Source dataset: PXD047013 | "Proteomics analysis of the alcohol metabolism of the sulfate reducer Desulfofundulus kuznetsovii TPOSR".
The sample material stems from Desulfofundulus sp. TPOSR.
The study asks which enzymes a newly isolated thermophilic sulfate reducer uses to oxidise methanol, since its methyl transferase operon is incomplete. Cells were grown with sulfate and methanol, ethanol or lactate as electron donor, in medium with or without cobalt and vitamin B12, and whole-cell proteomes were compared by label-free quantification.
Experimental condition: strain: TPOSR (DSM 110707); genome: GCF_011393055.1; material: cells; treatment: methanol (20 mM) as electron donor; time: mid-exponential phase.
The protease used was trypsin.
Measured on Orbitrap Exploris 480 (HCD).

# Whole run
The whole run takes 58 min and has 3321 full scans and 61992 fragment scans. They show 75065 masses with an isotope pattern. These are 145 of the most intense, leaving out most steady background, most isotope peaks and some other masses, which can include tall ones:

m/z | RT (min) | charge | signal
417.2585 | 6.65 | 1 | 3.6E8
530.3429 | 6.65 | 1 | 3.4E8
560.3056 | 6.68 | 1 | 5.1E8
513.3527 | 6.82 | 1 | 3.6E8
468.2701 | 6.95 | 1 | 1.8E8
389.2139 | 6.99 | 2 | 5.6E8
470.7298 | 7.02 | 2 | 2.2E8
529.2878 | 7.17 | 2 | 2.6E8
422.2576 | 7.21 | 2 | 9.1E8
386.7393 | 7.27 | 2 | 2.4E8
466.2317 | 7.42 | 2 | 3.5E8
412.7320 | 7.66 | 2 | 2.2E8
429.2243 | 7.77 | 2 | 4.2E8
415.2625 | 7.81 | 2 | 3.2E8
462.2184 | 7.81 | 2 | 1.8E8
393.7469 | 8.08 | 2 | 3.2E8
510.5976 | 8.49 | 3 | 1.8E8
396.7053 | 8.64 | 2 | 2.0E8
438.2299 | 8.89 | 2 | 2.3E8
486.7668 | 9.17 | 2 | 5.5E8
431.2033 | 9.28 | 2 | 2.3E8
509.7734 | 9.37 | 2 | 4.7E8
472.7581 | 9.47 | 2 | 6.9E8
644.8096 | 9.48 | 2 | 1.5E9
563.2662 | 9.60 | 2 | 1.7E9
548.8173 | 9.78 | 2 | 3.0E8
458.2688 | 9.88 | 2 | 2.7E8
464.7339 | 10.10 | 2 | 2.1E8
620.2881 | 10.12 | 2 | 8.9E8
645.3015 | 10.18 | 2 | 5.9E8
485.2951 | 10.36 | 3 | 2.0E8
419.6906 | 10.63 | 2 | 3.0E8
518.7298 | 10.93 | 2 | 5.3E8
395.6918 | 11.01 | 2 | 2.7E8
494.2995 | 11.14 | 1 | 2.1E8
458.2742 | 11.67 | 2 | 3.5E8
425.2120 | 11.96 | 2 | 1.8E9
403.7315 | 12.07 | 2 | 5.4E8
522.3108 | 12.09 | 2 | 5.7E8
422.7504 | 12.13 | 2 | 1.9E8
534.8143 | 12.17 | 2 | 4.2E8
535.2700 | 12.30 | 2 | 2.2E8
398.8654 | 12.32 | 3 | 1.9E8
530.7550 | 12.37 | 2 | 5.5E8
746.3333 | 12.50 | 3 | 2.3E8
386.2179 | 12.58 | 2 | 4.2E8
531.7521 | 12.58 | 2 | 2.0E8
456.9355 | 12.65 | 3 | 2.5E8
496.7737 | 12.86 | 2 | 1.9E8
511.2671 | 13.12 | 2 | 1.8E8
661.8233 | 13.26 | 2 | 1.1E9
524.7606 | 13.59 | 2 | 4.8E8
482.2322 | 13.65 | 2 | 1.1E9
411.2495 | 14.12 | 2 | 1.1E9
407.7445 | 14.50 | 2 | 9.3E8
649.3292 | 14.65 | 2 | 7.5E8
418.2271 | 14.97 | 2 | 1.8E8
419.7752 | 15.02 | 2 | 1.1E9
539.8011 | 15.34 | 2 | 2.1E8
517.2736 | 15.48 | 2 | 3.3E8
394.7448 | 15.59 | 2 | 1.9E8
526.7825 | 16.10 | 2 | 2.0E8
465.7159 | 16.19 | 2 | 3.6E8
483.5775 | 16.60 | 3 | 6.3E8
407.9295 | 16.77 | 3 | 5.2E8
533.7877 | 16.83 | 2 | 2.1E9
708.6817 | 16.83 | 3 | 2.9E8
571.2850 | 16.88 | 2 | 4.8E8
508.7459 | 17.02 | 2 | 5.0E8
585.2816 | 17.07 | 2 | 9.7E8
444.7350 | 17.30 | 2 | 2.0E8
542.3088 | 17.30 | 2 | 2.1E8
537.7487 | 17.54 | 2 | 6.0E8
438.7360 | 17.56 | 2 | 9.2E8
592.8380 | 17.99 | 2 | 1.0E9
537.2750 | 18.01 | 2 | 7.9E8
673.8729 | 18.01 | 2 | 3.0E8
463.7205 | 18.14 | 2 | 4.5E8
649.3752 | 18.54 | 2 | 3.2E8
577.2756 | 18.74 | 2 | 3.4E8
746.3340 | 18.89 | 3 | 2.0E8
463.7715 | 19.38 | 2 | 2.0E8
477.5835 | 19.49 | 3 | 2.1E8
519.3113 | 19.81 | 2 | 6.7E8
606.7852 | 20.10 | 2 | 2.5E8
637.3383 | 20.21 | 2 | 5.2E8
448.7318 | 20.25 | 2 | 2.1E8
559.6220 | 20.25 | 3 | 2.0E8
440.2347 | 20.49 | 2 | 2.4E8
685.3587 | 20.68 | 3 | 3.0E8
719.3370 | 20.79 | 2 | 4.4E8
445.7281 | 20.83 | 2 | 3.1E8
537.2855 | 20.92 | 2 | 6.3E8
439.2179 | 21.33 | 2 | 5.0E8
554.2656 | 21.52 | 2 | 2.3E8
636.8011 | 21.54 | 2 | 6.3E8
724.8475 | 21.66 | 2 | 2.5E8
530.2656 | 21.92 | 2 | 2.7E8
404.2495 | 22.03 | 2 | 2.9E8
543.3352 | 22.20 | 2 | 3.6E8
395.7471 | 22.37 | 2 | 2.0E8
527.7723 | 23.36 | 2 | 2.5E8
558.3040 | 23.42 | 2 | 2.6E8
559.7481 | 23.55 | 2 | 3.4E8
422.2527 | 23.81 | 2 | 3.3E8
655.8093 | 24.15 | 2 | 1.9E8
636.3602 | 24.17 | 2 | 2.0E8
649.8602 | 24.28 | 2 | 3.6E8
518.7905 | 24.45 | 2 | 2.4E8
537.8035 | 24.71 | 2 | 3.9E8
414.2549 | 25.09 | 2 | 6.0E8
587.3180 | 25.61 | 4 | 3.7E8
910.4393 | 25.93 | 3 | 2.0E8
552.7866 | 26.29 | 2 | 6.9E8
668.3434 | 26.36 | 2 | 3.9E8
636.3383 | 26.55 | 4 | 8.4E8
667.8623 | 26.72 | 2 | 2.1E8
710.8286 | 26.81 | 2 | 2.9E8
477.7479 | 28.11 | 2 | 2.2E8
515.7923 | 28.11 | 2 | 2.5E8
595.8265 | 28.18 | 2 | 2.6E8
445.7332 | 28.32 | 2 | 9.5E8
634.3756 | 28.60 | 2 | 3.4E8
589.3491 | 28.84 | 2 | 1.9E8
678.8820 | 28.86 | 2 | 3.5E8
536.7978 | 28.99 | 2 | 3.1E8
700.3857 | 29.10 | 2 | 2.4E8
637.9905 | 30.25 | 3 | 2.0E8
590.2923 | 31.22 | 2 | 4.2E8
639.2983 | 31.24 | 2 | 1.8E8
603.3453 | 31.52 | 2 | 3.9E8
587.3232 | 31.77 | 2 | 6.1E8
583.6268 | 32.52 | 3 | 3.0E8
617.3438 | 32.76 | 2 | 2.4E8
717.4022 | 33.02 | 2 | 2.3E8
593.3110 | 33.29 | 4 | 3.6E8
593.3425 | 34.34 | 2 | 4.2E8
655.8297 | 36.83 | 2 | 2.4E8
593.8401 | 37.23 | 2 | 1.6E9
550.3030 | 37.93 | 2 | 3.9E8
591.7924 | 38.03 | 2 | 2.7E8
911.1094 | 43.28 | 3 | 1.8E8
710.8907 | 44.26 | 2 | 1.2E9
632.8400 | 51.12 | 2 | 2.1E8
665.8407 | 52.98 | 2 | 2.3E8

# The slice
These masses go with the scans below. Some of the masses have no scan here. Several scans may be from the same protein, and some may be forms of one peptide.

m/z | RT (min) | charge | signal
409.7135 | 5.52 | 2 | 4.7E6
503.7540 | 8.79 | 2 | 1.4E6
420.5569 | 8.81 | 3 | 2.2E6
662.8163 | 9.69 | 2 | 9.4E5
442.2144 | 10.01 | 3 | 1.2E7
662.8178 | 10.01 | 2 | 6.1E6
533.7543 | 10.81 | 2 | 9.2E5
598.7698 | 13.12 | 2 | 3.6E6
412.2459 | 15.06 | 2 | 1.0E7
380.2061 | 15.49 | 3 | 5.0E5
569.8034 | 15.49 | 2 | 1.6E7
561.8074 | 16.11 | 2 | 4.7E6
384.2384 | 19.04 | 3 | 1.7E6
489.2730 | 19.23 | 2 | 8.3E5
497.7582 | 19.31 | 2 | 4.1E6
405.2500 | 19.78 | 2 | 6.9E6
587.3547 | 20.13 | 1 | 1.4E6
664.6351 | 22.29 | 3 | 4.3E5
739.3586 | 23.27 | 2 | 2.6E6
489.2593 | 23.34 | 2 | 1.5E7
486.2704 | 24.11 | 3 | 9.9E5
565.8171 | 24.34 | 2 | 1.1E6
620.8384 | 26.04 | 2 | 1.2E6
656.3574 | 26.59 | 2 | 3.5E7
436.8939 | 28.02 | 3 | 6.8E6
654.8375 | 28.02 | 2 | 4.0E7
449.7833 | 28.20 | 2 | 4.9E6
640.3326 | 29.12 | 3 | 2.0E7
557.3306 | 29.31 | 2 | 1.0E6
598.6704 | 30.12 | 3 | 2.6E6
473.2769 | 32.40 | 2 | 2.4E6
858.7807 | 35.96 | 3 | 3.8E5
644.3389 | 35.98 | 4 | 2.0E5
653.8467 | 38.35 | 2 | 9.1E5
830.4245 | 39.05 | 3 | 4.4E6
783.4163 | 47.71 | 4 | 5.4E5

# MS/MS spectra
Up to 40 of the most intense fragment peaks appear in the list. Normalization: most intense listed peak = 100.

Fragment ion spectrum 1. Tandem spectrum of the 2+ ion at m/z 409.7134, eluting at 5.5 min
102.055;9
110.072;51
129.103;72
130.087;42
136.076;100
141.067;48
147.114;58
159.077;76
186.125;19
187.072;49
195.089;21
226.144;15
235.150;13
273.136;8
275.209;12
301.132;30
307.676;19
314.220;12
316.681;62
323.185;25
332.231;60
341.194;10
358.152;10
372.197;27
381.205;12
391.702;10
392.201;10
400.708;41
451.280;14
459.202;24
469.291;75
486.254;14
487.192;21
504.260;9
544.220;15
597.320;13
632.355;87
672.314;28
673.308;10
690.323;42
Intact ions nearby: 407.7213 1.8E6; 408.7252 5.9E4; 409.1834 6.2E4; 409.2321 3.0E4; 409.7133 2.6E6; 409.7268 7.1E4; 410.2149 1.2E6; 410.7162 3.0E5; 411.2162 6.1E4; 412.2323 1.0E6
Best candidate: GEYHGKK
Match confidence: secure, 99%
Annotated peaks: 147.114: y1, 275.209: y2, 332.231: y3, 469.291: y4, 235.150: y4++, 632.355: y5, 316.681: y5++, 381.205: y6++, 187.072: b2, 487.192: b4, 544.220: b5, 672.314: b6, 129.103: y1-H2O, 130.087: y1-NH3, 314.220: y3-H2O, 451.280: y4-H2O, 372.197: y6-H2O++, 159.077: a2, 459.202: a4, 400.708: precursor-H2O++, 186.125: int. GK, 195.089: int. HG, 273.136: int. YH-CO, 301.132: int. YH, 323.185: int. HGK, 358.152: int. YHG, 102.055: Imm-E, 110.072: Imm-H, 136.076: Imm-Y

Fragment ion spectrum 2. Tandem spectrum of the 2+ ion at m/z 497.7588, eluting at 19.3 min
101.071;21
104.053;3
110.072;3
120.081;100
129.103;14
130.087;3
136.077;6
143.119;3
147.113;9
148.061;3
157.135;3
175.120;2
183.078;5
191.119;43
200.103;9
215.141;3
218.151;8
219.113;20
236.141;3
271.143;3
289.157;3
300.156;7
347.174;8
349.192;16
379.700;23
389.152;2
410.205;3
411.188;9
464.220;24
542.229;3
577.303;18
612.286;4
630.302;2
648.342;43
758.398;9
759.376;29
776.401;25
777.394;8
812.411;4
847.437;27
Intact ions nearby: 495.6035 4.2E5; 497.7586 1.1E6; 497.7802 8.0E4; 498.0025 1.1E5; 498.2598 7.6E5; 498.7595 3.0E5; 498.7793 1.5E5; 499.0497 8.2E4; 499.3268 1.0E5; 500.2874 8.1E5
Best candidate: FAQAIDMAK
Match confidence: secure, 99%
Annotated peaks: 147.113: y1, 218.151: y2, 349.192: y3, 464.220: y4, 577.303: y5, 289.157: y5++, 648.342: y6, 776.401: y7, 847.437: y8, 219.113: b2, 347.174: b3, 129.103: y1-H2O, 130.087: y1-NH3, 758.398: y7-H2O, 759.376: y7-NH3, 379.700: y7-H2O++, 191.119: a2, 200.103: int. AQ, 271.143: int. AQA, 300.156: int. AID, 101.071: Imm-Q, 104.053: Imm-M, 120.081: Imm-F

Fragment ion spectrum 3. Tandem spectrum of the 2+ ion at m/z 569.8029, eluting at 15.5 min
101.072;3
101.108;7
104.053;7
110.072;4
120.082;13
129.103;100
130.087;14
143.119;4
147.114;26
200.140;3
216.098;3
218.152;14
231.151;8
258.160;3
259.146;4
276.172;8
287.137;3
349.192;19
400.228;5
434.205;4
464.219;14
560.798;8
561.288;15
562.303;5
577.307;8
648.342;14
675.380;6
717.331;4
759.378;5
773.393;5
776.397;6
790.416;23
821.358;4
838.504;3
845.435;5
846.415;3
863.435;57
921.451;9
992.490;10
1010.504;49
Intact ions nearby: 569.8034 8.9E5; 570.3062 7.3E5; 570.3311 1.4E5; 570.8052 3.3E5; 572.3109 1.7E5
Best candidate: KFAQAIDM[Oxidation]AK
Match confidence: probable, 90%
Annotated peaks: 147.114: y1, 218.152: y2, 863.435: y8, 1010.504: y9, 276.172: b2, 921.451: b8, 992.490: b9, 129.103: y1-H2O, 130.087: y1-NH3, 200.140: y2-H2O, 846.415: y8-NH3, 258.160: b2-H2O, 259.146: b2-NH3, 101.108: a1, 560.798: precursor-H2O++, 561.288: precursor-NH3++, 101.072: Imm-Q, 104.053: Imm-M, 120.082: Imm-F

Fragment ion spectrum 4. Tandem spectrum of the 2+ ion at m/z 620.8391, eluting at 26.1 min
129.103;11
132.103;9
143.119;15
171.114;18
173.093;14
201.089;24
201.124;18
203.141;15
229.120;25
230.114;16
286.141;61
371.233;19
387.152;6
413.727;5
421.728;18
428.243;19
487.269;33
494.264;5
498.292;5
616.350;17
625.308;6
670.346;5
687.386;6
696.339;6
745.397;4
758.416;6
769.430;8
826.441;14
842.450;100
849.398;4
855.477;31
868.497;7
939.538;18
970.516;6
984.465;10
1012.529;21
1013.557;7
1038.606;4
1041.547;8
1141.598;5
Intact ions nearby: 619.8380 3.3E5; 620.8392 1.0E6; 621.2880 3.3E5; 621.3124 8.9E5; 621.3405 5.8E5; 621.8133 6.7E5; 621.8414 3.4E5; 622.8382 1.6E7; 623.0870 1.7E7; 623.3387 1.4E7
Best candidate: VEGLPEGPIMAK
Match confidence: secure, 99%
Annotated peaks: 616.350: y6, 745.397: y7, 842.450: y8, 421.728: y8++, 1141.598: y11, 229.120: b2, 286.141: b3, 129.103: y1-H2O, 201.124: a2, 143.119: int. GL-CO, 171.114: int. GL, 494.264: int. PEGPI, 625.308: int. PEGPIM

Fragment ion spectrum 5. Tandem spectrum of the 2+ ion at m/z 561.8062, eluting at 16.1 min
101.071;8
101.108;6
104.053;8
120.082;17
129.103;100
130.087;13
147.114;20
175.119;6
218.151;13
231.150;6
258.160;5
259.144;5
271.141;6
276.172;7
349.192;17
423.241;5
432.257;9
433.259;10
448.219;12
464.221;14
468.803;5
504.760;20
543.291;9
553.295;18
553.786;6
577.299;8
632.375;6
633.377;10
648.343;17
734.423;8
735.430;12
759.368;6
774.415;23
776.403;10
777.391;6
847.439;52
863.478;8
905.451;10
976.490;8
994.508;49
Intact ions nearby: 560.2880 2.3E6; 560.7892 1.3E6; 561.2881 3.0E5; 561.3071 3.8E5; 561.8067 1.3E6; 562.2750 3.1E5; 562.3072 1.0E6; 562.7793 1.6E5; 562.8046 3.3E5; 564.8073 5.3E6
Against scan 3, this peptide measures about 15.99 Da lighter. Recurring here: that scan's b2, y1 and y2. Shifted by that mass: that scan's b8 to 905.451, b9 to 976.490, y8 to 847.439, y9 to 994.508.
Best candidate: KFAQAIDMAK
Match confidence: secure, 99%
Annotated peaks: 147.114: y1, 218.151: y2, 349.192: y3, 464.221: y4, 577.299: y5, 648.343: y6, 776.403: y7, 847.439: y8, 994.508: y9, 276.172: b2, 774.415: b7, 905.451: b8, 976.490: b9, 129.103: y1-H2O, 130.087: y1-NH3, 759.368: y7-NH3, 258.160: b2-H2O, 259.144: b2-NH3, 101.108: a1, 553.295: precursor-NH3++, 271.141: int. AQA, 101.071: Imm-Q, 104.053: Imm-M, 120.082: Imm-F

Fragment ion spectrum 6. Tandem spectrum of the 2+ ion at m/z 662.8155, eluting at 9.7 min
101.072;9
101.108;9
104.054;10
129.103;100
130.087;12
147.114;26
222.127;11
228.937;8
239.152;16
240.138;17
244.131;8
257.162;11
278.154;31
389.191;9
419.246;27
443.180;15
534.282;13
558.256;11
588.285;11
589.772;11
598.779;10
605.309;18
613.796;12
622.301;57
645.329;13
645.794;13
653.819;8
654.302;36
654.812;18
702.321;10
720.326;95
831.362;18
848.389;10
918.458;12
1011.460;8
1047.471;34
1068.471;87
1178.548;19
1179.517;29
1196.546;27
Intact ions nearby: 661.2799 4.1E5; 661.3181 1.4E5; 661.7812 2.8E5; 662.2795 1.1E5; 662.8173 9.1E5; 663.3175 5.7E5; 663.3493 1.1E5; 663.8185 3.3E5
Best candidate: KQGYQPSEEMK
Match confidence: secure, 99%
Annotated peaks: 147.114: y1, 278.154: y2, 720.326: y6, 848.389: y7, 1011.460: y8, 1068.471: y9, 1196.546: y10, 598.779: y10++, 257.162: b2, 605.309: b5, 1047.471: b9, 589.772: b10++, 129.103: y1-H2O, 130.087: y1-NH3, 389.191: y3-H2O, 702.321: y6-H2O, 831.362: y7-NH3, 1179.517: y10-NH3, 239.152: b2-H2O, 240.138: b2-NH3, 588.285: b5-NH3, 101.108: a1, 653.819: precursor-H2O++, 654.302: precursor-NH3++, 443.180: int. PSEE, 101.072: Imm-Q, 104.054: Imm-M

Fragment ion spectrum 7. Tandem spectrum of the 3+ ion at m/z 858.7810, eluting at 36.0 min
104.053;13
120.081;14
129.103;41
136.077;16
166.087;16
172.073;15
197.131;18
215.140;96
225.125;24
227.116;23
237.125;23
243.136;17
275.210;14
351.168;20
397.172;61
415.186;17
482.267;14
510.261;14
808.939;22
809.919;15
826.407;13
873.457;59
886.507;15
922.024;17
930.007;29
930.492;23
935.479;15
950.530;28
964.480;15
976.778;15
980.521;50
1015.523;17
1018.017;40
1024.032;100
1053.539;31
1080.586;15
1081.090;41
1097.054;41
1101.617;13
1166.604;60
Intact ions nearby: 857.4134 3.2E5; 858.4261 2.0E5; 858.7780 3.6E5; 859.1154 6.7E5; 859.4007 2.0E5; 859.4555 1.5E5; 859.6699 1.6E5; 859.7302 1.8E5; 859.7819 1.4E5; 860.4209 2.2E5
Best candidate: ELGDLSTIEEEASVDEIREAIKK
Match confidence: probable, 90%
Annotated peaks: 275.210: y2, 1101.617: y9, 808.939: y14++, 873.457: y15++, 930.007: y16++, 980.521: y17++, 1024.032: y18++, 1080.586: y19++, 1166.604: y21++, 243.136: b2, 415.186: b4, 129.103: y1-H2O, 1015.523: y18-NH3++, 225.125: b2-H2O, 397.172: b4-H2O, 510.261: b5-H2O, 215.140: a2

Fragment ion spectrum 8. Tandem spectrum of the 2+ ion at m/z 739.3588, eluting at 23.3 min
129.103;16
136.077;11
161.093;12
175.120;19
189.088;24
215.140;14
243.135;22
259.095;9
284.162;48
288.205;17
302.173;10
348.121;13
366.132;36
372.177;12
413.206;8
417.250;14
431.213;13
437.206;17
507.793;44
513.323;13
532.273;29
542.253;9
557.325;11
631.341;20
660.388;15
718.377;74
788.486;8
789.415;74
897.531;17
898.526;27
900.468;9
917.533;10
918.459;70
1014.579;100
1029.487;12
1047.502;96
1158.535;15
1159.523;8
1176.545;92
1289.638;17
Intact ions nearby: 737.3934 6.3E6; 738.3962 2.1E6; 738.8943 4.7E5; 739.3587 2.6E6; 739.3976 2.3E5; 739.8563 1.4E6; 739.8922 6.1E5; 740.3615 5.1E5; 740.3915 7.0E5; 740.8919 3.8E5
Best candidate: STIEEEASVDEIR
Match confidence: secure, 99%
Annotated peaks: 175.120: y1, 288.205: y2, 417.250: y3, 532.273: y4, 631.341: y5, 718.377: y6, 789.415: y7, 918.459: y8, 1047.502: y9, 1176.545: y10, 1289.638: y11, 189.088: b2, 302.173: b3, 431.213: b4, 1029.487: y9-H2O, 1158.535: y10-H2O, 1159.523: y10-NH3, 284.162: b3-H2O, 413.206: b4-H2O, 542.253: b5-H2O, 161.093: a2, 215.140: int. TI, 243.135: int. IE, 259.095: int. EE, 372.177: int. IEE

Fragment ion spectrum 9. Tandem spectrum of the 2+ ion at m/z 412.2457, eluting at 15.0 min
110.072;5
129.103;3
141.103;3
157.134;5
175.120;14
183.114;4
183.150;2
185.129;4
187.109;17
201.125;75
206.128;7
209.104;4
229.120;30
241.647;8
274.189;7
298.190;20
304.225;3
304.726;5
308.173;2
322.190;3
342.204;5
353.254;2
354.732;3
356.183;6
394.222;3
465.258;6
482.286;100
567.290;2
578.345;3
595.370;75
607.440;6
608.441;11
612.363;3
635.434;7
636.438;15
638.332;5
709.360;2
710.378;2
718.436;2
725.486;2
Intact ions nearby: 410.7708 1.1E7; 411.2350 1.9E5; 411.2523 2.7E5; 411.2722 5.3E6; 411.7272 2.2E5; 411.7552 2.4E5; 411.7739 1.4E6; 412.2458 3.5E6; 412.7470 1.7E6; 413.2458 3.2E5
Best candidate: DLIAHVR
Match confidence: favoured, 70%
Other possibilities: none of these [outside chance, 30%]
Annotated peaks: 175.120: y1, 274.189: y2, 482.286: y4, 241.647: y4++, 595.370: y5, 298.190: y5++, 354.732: y6++, 229.120: b2, 342.204: b3, 394.222: y3-NH3, 465.258: y4-NH3, 578.345: y5-NH3, 201.125: a2, 157.134: int. IA-CO, 185.129: int. IA, 209.104: int. AH, 308.173: int. AHV, 322.190: int. IAH, 110.072: Imm-H

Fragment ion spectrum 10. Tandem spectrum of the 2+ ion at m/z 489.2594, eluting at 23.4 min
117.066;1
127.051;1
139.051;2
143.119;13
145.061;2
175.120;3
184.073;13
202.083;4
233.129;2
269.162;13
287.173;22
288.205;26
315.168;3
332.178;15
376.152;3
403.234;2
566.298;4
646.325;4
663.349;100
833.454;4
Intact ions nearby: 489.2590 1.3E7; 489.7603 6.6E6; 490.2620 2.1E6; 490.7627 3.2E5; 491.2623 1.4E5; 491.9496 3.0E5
Best candidate: GSGIPYDLR
Match confidence: secure, 99%
Annotated peaks: 175.120: y1, 288.205: y2, 403.234: y3, 566.298: y4, 663.349: y5, 332.178: y5++, 833.454: y7, 145.061: b2, 202.083: b3, 315.168: b4, 646.325: y5-NH3, 127.051: b2-H2O, 184.073: b3-H2O, 117.066: a2, 287.173: a4, 376.152: int. PYD

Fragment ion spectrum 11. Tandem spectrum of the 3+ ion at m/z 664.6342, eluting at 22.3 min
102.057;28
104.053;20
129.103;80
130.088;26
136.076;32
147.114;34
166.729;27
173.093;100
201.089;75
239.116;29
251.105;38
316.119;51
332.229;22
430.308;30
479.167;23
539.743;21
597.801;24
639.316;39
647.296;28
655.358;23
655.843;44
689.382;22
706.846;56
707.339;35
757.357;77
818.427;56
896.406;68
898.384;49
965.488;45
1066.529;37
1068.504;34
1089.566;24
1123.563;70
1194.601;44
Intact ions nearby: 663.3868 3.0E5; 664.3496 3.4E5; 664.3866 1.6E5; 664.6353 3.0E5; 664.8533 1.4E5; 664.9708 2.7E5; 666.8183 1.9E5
Best candidate: AEDYTSMAGTFGEYHGKK
Match confidence: secure, 99%
Annotated peaks: 147.114: y1, 332.229: y3, 818.427: y7, 965.488: y8, 1066.529: y9, 1123.563: y10, 1194.601: y11, 597.801: y11++, 706.846: y13++, 757.357: y14++, 896.406: y16++, 201.089: b2, 316.119: b3, 129.103: y1-H2O, 130.088: y1-NH3, 173.093: a2, 102.057: Imm-E, 104.053: Imm-M, 136.076: Imm-Y

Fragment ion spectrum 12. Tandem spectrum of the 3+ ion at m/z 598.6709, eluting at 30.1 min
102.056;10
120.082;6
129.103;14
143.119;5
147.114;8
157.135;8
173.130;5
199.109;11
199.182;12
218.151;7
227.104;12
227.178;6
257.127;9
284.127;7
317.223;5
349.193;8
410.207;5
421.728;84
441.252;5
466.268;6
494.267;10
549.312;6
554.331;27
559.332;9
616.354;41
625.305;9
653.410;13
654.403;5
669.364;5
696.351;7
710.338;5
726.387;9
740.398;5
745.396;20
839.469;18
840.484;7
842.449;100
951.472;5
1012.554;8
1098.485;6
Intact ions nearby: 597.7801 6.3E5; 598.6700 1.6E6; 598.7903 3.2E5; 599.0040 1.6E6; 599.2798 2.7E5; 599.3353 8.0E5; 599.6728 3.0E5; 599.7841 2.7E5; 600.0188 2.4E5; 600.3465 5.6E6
Compared with scan 4, the neutral mass is about 553.33 Da heavier. Shared peaks include scan 4's y6, y7, y8 and y8++. Shifted by that mass: scan 4's b3 to 839.469 (b8 here).
Best candidate: IIQQAVEGLPEGPIMAK
Match confidence: secure, 99%
Annotated peaks: 147.114: y1, 218.151: y2, 349.193: y3, 559.332: y5, 616.354: y6, 745.396: y7, 842.449: y8, 421.728: y8++, 1012.554: y10, 227.178: b2, 554.331: b5, 839.469: b8, 129.103: y1-H2O, 466.268: b4-NH3, 199.182: a2, 199.109: int. PE-CO, 227.104: int. PE, 257.127: int. QQ, 284.127: int. PEG, 441.252: int. IQQA, 494.267: int. PEGPI, 625.305: int. PEGPIM, 102.056: Imm-E

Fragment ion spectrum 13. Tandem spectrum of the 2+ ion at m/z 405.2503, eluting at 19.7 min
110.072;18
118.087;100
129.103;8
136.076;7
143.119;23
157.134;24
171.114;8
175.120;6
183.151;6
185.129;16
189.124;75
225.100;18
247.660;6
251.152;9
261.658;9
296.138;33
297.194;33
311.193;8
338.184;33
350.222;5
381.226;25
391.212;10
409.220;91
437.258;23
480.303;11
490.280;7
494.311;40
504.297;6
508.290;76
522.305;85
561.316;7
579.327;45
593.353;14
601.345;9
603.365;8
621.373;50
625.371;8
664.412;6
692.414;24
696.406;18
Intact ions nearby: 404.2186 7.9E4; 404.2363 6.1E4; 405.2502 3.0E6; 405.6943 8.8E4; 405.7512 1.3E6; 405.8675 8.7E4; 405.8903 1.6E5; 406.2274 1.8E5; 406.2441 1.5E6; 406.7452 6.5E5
Best candidate: IASHLVAV
Match confidence: secure, 99%
Annotated peaks: 118.087: y1, 189.124: y2, 625.371: y6, 696.406: y7, 185.129: b2, 409.220: b4, 522.305: b5, 261.658: b5++, 621.373: b6, 311.193: b6++, 692.414: b7, 171.114: y2-H2O, 391.212: b4-H2O, 504.297: b5-H2O, 603.365: b6-H2O, 157.134: a2, 381.226: a4, 494.311: a5, 225.100: int. SH, 251.152: int. HL, 296.138: int. ASH, 338.184: int. SHL, 350.222: int. HLV, 110.072: Imm-H

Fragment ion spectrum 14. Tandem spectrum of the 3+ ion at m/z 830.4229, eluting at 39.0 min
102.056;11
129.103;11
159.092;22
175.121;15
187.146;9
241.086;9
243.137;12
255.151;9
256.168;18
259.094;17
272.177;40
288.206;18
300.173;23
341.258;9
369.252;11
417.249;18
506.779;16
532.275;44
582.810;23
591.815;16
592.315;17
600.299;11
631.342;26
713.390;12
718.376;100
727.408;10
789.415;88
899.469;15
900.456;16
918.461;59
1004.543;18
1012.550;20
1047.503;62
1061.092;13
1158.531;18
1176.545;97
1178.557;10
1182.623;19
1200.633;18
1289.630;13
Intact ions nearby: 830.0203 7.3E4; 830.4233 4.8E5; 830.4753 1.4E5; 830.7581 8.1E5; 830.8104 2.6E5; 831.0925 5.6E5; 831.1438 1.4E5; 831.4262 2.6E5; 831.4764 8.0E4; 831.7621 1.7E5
Against scan 8, the neutral mass is about 1011.54 Da heavier. Recurring here: scan 8's y4, y5, y6, y7, y8, y9, y10 and y11. Moved by the same mass: that scan's b2 to 1200.633 (b11 here).
Best candidate: WIGKELGDLSTIEEEASVDEIR
Match confidence: secure, 99%
Annotated peaks: 175.121: y1, 288.206: y2, 417.249: y3, 532.275: y4, 631.342: y5, 718.376: y6, 789.415: y7, 918.461: y8, 1047.503: y9, 1176.545: y10, 1289.630: y11, 300.173: b2, 899.469: b8, 1012.550: b9, 506.779: b9++, 1200.633: b11, 900.456: y8-H2O, 1158.531: y10-H2O, 1182.623: b11-H2O, 591.815: b11-H2O++, 592.315: b11-NH3++, 272.177: a2, 241.086: int. EE-H2O, 243.137: int. EL, 259.094: int. EE, 102.056: Imm-E, 159.092: Imm-W

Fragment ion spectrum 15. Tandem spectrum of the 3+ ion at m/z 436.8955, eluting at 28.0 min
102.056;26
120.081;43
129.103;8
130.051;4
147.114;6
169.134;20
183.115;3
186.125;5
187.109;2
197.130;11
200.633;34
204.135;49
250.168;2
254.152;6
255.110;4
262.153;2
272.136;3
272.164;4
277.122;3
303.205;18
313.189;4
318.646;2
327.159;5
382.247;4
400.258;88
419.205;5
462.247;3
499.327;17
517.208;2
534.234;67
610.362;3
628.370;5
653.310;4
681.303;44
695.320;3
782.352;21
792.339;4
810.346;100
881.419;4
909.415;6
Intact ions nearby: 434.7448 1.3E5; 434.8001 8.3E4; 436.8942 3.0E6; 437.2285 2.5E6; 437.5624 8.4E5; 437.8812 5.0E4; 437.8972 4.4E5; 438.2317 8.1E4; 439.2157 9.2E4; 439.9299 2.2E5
Best candidate: DRFDFEVPVGK
Match confidence: secure, 99%
Annotated peaks: 147.114: y1, 204.135: y2, 303.205: y3, 400.258: y4, 200.633: y4++, 499.327: y5, 250.168: y5++, 628.370: y6, 272.136: b2, 419.205: b3, 534.234: b4, 681.303: b5, 810.346: b6, 909.415: b7, 129.103: y1-H2O, 186.125: y2-H2O, 187.109: y2-NH3, 382.247: y4-H2O, 610.362: y6-H2O, 255.110: b2-NH3, 517.208: b4-NH3, 792.339: b6-H2O, 653.310: a5, 782.352: a6, 881.419: a7, 169.134: int. VP-CO, 197.130: int. VP, 254.152: int. PVG, 277.122: int. FE, 102.056: Imm-E, 120.081: Imm-F

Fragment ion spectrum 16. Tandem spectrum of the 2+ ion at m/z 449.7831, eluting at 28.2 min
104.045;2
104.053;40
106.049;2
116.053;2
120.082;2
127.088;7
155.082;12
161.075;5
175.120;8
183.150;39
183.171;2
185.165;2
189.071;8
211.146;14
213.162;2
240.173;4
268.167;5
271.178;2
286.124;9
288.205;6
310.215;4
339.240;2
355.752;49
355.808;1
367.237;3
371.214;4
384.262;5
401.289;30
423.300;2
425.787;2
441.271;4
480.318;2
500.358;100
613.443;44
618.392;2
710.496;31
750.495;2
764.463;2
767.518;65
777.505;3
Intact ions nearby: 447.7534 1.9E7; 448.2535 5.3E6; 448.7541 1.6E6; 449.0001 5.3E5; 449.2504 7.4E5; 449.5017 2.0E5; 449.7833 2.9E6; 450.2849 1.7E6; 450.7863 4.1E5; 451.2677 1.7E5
Best candidate: MGPIVIIR
Match confidence: secure, 99%
Annotated peaks: 175.120: y1, 288.205: y2, 401.289: y3, 500.358: y4, 613.443: y5, 710.496: y6, 355.752: y6++, 767.518: y7, 384.262: y7++, 189.071: b2, 286.124: b3, 271.178: y2-NH3, 750.495: y7-NH3, 161.075: a2, 441.271: precursor-NH3++, 127.088: int. GP-CO, 155.082: int. GP, 183.150: int. PI-CO, 185.165: int. IV-CO, 211.146: int. PI, 213.162: int. IV, 268.167: int. GPI, 310.215: int. PIV, 367.237: int. GPIV, 423.300: int. PIVI, 104.053: Imm-M

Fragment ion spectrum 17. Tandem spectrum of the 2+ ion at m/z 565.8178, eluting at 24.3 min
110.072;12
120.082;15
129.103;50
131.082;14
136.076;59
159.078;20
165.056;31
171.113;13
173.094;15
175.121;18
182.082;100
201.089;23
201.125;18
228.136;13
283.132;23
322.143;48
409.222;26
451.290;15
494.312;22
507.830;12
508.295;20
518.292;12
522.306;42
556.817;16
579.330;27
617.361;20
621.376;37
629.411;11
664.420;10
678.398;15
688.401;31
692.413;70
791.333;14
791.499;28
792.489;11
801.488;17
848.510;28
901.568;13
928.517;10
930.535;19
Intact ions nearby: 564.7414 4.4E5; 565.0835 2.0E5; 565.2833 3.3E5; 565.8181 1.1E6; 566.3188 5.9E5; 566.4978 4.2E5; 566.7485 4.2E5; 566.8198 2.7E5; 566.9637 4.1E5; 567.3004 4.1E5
Compared with scan 13, this peptide measures about 321.14 Da heavier. The peaks in common include scan 13's b4, b5, b6 and b7.
Best candidate: IASHLVAVGTY
Match confidence: secure, 99%
Annotated peaks: 182.082: y1, 283.132: y2, 409.222: b4, 522.306: b5, 621.376: b6, 692.413: b7, 848.510: b9, 322.143: y3-H2O, 494.312: a5, 664.420: a7, 556.817: precursor-H2O++, 131.082: int. AS-CO, 159.078: int. AS, 171.113: int. VA, 228.136: int. AVG, 110.072: Imm-H, 136.076: Imm-Y

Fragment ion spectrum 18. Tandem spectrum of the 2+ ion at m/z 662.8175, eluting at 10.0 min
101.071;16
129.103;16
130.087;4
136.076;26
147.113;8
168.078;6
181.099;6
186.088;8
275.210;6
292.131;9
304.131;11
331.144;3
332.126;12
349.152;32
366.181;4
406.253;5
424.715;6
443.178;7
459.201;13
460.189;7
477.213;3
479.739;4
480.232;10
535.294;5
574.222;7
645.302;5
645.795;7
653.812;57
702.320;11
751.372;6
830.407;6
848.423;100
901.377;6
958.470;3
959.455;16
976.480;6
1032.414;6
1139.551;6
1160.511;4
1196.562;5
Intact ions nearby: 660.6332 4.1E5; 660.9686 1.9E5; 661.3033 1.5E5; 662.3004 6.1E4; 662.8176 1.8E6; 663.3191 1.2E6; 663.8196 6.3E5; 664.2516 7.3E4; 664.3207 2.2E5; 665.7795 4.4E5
Best candidate: QGYQPSEEMKK
Match confidence: secure, 99%
Annotated peaks: 147.113: y1, 275.210: y2, 406.253: y3, 535.294: y4, 751.372: y6, 848.423: y7, 424.715: y7++, 976.480: y8, 1139.551: y9, 1196.562: y10, 186.088: b2, 349.152: b3, 477.213: b4, 129.103: y1-H2O, 130.087: y1-NH3, 830.407: y7-H2O, 958.470: y8-H2O, 959.455: y8-NH3, 479.739: y8-H2O++, 480.232: y8-NH3++, 168.078: b2-H2O, 331.144: b3-H2O, 332.126: b3-NH3, 459.201: b4-H2O, 460.189: b4-NH3, 901.377: b8-H2O, 1032.414: b9-H2O, 1160.511: b10-H2O, 101.071: a1, 653.812: precursor-H2O++, 292.131: int. YQ, 443.178: int. PSEE, 574.222: int. PSEEM, 702.320: int. PSEEMK, 136.076: Imm-Y

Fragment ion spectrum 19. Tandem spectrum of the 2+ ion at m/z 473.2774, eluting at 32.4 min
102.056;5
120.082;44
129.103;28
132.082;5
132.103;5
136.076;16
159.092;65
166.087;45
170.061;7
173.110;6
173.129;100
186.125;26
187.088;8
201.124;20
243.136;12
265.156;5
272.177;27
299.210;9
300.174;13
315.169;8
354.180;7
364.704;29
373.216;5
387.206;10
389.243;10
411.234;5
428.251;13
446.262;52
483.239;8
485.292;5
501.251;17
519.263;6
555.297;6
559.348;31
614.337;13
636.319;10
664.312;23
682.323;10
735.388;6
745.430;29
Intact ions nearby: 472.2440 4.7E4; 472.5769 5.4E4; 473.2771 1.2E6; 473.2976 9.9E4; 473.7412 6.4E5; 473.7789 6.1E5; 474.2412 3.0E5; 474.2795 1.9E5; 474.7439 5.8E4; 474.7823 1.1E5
Best candidate: SLWIGKEL
Match confidence: secure, 99%
Annotated peaks: 132.103: y1, 389.243: y3, 446.262: y4, 559.348: y5, 745.430: y6, 373.216: y6++, 201.124: b2, 387.206: b3, 243.136: y2-H2O, 428.251: y4-H2O, 364.704: y6-NH3++, 173.129: a2, 186.125: int. GK, 272.177: int. LW-CO, 299.210: int. IGK, 300.174: int. LW, 315.169: int. GKE, 485.292: int. WIGK, 102.056: Imm-E, 159.092: Imm-W

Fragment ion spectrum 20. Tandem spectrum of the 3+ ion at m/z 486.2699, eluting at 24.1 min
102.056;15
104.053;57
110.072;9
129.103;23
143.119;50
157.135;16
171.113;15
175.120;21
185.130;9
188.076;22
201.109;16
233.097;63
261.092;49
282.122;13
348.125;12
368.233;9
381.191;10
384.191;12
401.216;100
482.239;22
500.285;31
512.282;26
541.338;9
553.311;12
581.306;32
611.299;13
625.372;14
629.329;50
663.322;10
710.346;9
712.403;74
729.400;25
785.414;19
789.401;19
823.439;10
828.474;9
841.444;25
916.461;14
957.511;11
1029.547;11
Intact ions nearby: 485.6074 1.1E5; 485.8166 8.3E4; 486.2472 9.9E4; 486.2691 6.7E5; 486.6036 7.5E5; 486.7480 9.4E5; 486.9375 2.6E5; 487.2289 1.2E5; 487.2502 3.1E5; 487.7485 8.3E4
Best candidate: AVEKLMGVEVPER
Match confidence: secure, 99%
Annotated peaks: 175.120: y1, 401.216: y3, 201.109: y3++, 500.285: y4, 629.329: y5, 785.414: y7, 916.461: y8, 1029.547: y9, 171.113: b2, 541.338: b5, 729.400: b7, 828.474: b8, 957.511: b9, 384.191: y3-NH3, 143.119: a2, 102.056: Imm-E, 104.053: Imm-M

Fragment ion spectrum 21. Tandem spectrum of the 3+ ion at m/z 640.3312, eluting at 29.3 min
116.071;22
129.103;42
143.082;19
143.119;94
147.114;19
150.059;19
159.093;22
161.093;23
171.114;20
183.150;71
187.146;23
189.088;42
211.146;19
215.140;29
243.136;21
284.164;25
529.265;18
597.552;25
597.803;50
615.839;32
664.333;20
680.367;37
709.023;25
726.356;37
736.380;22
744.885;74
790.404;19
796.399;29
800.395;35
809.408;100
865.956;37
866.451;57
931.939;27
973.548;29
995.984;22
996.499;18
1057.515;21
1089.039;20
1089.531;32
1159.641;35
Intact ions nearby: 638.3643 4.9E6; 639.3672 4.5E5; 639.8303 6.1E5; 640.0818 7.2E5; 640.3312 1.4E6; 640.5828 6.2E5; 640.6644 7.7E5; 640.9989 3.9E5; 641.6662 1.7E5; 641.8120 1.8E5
Against scan 8, the neutral mass is about 441.27 Da heavier. Recurring here: that scan's b2. Shifted by that mass: scan 8's y4 to 973.548 (y8 here), y6 to 1159.641 (y10 here).
Best candidate: STIEEEASVDEIREAIK
Match confidence: secure, 99%
Annotated peaks: 147.114: y1, 973.548: y8, 1159.641: y10, 615.839: y11++, 680.367: y12++, 744.885: y13++, 809.408: y14++, 865.956: y15++, 189.088: b2, 129.103: y1-H2O, 736.380: y13-NH3++, 800.395: y14-H2O++, 284.164: b3-H2O, 161.093: a2, 866.451: y15++ isotope

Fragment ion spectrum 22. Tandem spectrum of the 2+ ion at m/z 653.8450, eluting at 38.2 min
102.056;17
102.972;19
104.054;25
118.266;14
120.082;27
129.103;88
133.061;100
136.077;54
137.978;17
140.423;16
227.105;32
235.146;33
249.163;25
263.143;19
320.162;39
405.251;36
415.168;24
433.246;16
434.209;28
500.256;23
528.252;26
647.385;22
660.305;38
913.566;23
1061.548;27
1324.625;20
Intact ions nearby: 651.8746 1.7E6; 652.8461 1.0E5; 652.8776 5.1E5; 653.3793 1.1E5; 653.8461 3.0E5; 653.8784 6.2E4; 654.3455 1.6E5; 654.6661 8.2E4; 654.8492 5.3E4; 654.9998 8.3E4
Best candidate: YVGIITPEMGIN
Match confidence: secure, 99%
Annotated peaks: 133.061: y1, 434.209: y4, 660.305: y6, 263.143: b2, 320.162: b3, 433.246: b4, 647.385: b6, 1061.548: b10, 235.146: a2, 405.251: a4, 227.105: int. PE, 415.168: int. PEMG, 528.252: int. PEMGI, 102.056: Imm-E, 104.054: Imm-M, 136.077: Imm-Y

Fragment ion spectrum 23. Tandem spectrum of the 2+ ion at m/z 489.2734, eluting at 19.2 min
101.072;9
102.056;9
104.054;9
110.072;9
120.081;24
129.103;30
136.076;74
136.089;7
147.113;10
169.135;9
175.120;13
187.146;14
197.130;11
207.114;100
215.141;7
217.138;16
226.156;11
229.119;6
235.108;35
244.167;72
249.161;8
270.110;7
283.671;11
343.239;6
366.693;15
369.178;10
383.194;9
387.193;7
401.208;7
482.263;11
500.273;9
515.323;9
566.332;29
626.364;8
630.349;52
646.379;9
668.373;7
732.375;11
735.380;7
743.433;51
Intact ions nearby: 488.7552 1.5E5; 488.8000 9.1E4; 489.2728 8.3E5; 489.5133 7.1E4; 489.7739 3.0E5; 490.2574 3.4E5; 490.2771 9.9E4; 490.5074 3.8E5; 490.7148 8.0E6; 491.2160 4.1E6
Best candidate: AYIDATVPK
Match confidence: secure, 99%
Annotated peaks: 147.113: y1, 244.167: y2, 343.239: y3, 515.323: y5, 630.349: y6, 743.433: y7, 235.108: b2, 129.103: y1-H2O, 226.156: y2-H2O, 249.161: y5-H2O++, 207.114: a2, 169.135: int. VP-CO, 197.130: int. VP, 229.119: int. ID, 401.208: int. IDAT, 136.076: Imm-Y

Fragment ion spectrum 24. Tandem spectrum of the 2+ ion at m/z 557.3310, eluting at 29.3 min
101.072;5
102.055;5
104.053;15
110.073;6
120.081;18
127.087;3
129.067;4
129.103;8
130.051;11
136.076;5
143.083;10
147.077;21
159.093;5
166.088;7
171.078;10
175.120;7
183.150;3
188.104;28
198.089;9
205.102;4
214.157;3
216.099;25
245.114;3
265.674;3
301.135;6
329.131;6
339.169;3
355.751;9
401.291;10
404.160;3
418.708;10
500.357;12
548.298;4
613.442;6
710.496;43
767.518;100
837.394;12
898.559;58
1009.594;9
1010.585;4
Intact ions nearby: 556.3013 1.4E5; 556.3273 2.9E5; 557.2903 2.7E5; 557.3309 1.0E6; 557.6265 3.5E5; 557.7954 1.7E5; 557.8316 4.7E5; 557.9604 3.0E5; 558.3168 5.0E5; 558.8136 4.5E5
Against scan 16, this peptide measures about 215.10 Da heavier. Shared peaks include that scan's y1, y3, y4, y5, y6, y6++ and y7. Shifted by that mass: that scan's b2 to 404.160 (b4 here).
Best candidate: NTMGPIVIIR
Match confidence: secure, 99%
Annotated peaks: 175.120: y1, 401.291: y3, 500.357: y4, 613.442: y5, 710.496: y6, 355.751: y6++, 767.518: y7, 898.559: y8, 216.099: b2, 404.160: b4, 198.089: b2-H2O, 329.131: b3-H2O, 188.104: a2, 104.053: Imm-M

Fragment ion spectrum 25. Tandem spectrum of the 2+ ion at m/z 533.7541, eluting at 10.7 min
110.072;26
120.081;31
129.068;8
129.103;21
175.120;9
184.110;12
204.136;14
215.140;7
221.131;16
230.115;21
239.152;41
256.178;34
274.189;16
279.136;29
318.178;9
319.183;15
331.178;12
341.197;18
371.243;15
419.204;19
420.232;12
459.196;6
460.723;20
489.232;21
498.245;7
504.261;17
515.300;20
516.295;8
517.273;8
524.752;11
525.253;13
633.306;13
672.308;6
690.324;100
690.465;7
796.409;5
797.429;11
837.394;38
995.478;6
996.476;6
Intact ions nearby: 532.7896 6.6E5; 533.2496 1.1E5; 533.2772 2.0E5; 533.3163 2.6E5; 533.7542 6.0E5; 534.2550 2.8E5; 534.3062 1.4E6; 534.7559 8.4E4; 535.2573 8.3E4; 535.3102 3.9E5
Best candidate: AGTFGEYHGK
Match confidence: secure, 99%
Annotated peaks: 204.136: y2, 341.197: y3, 504.261: y4, 633.306: y5, 690.324: y6, 837.394: y7, 419.204: y7++, 995.478: y9, 129.068: b2, 230.115: b3, 129.103: y1-H2O, 672.308: y6-H2O, 460.723: y8-H2O++, 489.232: y9-H2O++, 524.752: precursor-H2O++, 110.072: Imm-H, 120.081: Imm-F, 525.253: precursor-H2O++ isotope, 996.476: y9 isotope

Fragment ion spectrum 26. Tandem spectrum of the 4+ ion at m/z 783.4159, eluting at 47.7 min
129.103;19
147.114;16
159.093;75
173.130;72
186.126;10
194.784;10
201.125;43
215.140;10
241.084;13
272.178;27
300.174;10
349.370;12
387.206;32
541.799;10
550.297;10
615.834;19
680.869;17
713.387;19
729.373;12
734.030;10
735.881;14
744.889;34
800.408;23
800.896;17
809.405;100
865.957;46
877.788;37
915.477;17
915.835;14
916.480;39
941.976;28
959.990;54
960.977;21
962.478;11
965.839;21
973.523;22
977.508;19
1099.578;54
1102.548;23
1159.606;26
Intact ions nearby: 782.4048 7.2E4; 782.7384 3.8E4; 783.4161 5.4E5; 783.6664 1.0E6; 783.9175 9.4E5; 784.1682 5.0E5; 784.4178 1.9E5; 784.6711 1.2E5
Against scan 21, this peptide measures about 1211.66 Da heavier. Shared peaks include scan 21's y1, y11++, y13++, y14++ and y15++.
Best candidate: SLWIGKELGDLSTIEEEASVDEIREAIK
Match confidence: probable, 90%
Annotated peaks: 147.114: y1, 973.523: y8, 615.834: y11++, 744.889: y13++, 809.405: y14++, 865.957: y15++, 916.480: y16++, 959.990: y17++, 1102.548: y20++, 877.788: y24+++, 915.477: y25+++, 977.508: y26+++, 201.125: b2, 387.206: b3, 1099.578: b10, 550.297: b10++, 129.103: y1-H2O, 300.174: y5-NH3++, 735.881: y13-H2O++, 800.408: y14-H2O++, 800.896: y14-NH3++, 941.976: b17-H2O++, 173.130: a2, 186.126: int. GK, 215.140: int. TI, 159.093: Imm-W

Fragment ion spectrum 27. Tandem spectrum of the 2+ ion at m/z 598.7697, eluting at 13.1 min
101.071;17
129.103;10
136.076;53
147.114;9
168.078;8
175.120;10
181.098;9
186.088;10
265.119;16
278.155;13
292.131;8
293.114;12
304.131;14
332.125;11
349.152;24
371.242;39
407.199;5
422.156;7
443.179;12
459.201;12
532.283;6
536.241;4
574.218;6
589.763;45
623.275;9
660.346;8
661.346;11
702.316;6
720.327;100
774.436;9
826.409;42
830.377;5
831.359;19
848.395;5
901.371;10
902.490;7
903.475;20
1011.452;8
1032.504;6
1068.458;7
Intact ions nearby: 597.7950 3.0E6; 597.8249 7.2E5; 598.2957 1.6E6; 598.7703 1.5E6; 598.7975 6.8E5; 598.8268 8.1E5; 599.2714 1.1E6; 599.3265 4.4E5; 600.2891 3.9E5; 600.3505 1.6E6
Compared with scan 6, the neutral mass is about 128.09 Da lighter. Shared peaks include scan 6's y1, y2, y6 and y8.
Best candidate: QGYQPSEEMK
Match confidence: secure, 99%
Annotated peaks: 147.114: y1, 278.155: y2, 407.199: y3, 536.241: y4, 623.275: y5, 720.327: y6, 1011.452: y8, 186.088: b2, 349.152: b3, 129.103: y1-H2O, 702.316: y6-H2O, 830.377: y7-H2O, 831.359: y7-NH3, 168.078: b2-H2O, 332.125: b3-NH3, 459.201: b4-H2O, 901.371: b8-H2O, 101.071: a1, 589.763: precursor-H2O++, 292.131: int. YQ, 443.179: int. PSEE, 574.218: int. PSEEM, 136.076: Imm-Y

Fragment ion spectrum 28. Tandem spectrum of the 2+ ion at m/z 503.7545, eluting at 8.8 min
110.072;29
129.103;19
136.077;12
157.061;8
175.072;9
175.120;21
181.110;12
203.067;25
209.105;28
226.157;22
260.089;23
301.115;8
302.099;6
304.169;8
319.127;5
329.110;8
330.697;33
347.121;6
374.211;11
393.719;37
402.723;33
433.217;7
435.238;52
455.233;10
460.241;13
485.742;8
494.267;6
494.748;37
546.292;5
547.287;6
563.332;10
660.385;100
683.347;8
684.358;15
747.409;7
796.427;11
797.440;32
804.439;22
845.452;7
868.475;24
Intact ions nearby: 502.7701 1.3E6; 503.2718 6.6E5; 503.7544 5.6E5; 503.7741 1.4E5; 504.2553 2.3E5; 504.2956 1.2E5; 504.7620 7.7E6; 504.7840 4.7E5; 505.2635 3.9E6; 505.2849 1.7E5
Best candidate: SDGSPKPYR
Match confidence: secure, 99%
Annotated peaks: 175.120: y1, 435.238: y3, 563.332: y4, 660.385: y5, 330.697: y5++, 374.211: y6++, 804.439: y7, 402.723: y7++, 460.241: y8++, 203.067: b2, 260.089: b3, 347.121: b4, 393.719: y7-H2O++, 329.110: b4-H2O, 175.072: a2, 319.127: a4, 494.748: precursor-H2O++, 226.157: int. PK, 136.077: Imm-Y

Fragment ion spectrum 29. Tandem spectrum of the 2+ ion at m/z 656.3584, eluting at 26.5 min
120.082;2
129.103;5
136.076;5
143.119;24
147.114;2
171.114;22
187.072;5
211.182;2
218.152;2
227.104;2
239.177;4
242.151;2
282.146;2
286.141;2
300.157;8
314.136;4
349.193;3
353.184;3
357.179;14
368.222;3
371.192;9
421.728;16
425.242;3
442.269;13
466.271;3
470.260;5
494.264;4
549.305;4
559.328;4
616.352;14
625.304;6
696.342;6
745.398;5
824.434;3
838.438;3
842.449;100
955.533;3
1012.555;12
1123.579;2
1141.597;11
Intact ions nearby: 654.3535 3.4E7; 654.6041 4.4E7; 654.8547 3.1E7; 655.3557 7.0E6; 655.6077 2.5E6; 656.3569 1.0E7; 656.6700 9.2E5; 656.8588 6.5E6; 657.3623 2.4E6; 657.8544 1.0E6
Compared with scan 4, this peptide measures about 71.04 Da heavier. The peaks in common include that scan's y6, y7, y8, y8++ and y11. Shifted by that mass: that scan's b2 to 300.157 (b3 here), b3 to 357.179 (b4 here).
Best candidate: AVEGLPEGPIMAK
Match confidence: secure, 99%
Annotated peaks: 147.114: y1, 218.152: y2, 349.193: y3, 559.328: y5, 616.352: y6, 745.398: y7, 842.449: y8, 421.728: y8++, 955.533: y9, 1012.555: y10, 1141.597: y11, 171.114: b2, 300.157: b3, 357.179: b4, 470.260: b5, 129.103: y1-H2O, 824.434: y8-H2O, 1123.579: y11-H2O, 282.146: b3-H2O, 549.305: b6-H2O, 143.119: a2, 442.269: a5, 187.072: int. EG, 227.104: int. PE, 286.141: int. VEG, 494.264: int. PEGPI, 625.304: int. PEGPIM

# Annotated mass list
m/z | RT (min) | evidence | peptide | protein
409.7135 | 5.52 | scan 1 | GEYHGKK | Acetyl-CoA carboxylase, carboxyltransferase component (A0A1M6A4P3)
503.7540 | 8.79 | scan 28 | SDGSPKPYR | nuoD
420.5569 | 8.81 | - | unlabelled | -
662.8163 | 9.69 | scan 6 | KQGYQPSEEMK | Acetyl-CoA synthetase (A0A1M6KFQ1)
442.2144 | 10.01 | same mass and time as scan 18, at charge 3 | QGYQPSEEMKK | Acetyl-CoA synthetase (A0A1M6KFQ1)
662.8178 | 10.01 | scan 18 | QGYQPSEEMKK | Acetyl-CoA synthetase (A0A1M6KFQ1)
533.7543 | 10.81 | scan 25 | AGTFGEYHGK | Acetyl-CoA carboxylase, carboxyltransferase component (A0A1M6A4P3)
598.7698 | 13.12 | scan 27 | QGYQPSEEMK | Acetyl-CoA synthetase (A0A1M6KFQ1)
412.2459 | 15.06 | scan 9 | DLIAHVR (uncertain) | Acetyl-CoA synthetase (A0A1M6KFQ1), if the peptide is right
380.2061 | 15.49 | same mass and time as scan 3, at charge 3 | KFAQAIDM[Oxidation]AK | Acetyl-CoA carboxylase, carboxyltransferase component (A0A1M6A4P3)
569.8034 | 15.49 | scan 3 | KFAQAIDM[Oxidation]AK | Acetyl-CoA carboxylase, carboxyltransferase component (A0A1M6A4P3)
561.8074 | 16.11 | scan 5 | KFAQAIDMAK | Acetyl-CoA carboxylase, carboxyltransferase component (A0A1M6A4P3)
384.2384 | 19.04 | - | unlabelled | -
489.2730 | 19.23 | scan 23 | AYIDATVPK | Acetyl-CoA carboxylase, carboxyltransferase component (A0A1M6A4P3)
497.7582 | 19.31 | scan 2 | FAQAIDMAK | Acetyl-CoA carboxylase, carboxyltransferase component (A0A1M6A4P3)
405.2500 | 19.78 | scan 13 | IASHLVAV | nuoD
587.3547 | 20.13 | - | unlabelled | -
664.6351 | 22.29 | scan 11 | AEDYTSMAGTFGEYHGKK | Acetyl-CoA carboxylase, carboxyltransferase component (A0A1M6A4P3)
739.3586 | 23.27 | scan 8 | STIEEEASVDEIR | Acetyl-CoA synthetase (A0A1M6KFQ1)
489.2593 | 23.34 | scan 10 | GSGIPYDLR | nuoD
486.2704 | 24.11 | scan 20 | AVEKLMGVEVPER | nuoD
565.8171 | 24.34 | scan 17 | IASHLVAVGTY | nuoD
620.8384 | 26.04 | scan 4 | VEGLPEGPIMAK | nuoD
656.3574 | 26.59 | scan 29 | AVEGLPEGPIMAK | nuoD
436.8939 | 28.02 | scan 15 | DRFDFEVPVGK | nuoD
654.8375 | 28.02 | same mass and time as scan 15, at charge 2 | DRFDFEVPVGK | nuoD
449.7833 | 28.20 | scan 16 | MGPIVIIR | Acetyl-CoA synthetase (A0A1M6KFQ1)
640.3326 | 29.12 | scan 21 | STIEEEASVDEIREAIK | Acetyl-CoA synthetase (A0A1M6KFQ1)
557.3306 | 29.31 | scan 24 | NTMGPIVIIR | Acetyl-CoA synthetase (A0A1M6KFQ1)
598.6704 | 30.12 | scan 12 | IIQQAVEGLPEGPIMAK | nuoD
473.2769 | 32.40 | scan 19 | SLWIGKEL | Acetyl-CoA synthetase (A0A1M6KFQ1)
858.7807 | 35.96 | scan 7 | ELGDLSTIEEEASVDEIREAIKK | Acetyl-CoA synthetase (A0A1M6KFQ1)
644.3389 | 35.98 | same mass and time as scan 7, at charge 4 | ELGDLSTIEEEASVDEIREAIKK | Acetyl-CoA synthetase (A0A1M6KFQ1)
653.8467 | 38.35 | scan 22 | YVGIITPEMGIN | nuoD
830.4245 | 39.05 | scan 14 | WIGKELGDLSTIEEEASVDEIR | Acetyl-CoA synthetase (A0A1M6KFQ1)
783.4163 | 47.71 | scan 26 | SLWIGKELGDLSTIEEEASVDEIREAIK | Acetyl-CoA synthetase (A0A1M6KFQ1)

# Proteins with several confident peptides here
- Scans 1, 2, 3, 5, 11, 23 and 25: 6 peptides of Acetyl-CoA carboxylase, carboxyltransferase component (SAMN02745219_00002, A0A1M6A4P3, Desulfofundulus thermosubterraneus). These scans cover residues 89-115 and 384-392 of its 513 residues.
- Scans 4, 10, 12, 13, 15, 17, 20, 22, 28 and 29: 10 peptides of NADH-quinone oxidoreductase subunit D (nuoD, A0A1M6KVT4, Desulfofundulus thermosubterraneus). These scans cover residues 80-92, 106-116, 200-211, 221-229, 238-248, 269-285 and 314-322 of its 364 residues.
- Scans 6, 7, 8, 14, 16, 18, 19, 21, 24, 26 and 27: 11 peptides of Acetyl-CoA synthetase (SAMN02745219_02866, A0A1M6KFQ1, Desulfofundulus thermosubterraneus). These scans cover residues 565-576, 584-593 and 616-644 of its 648 residues. Scan 9 may belong here too.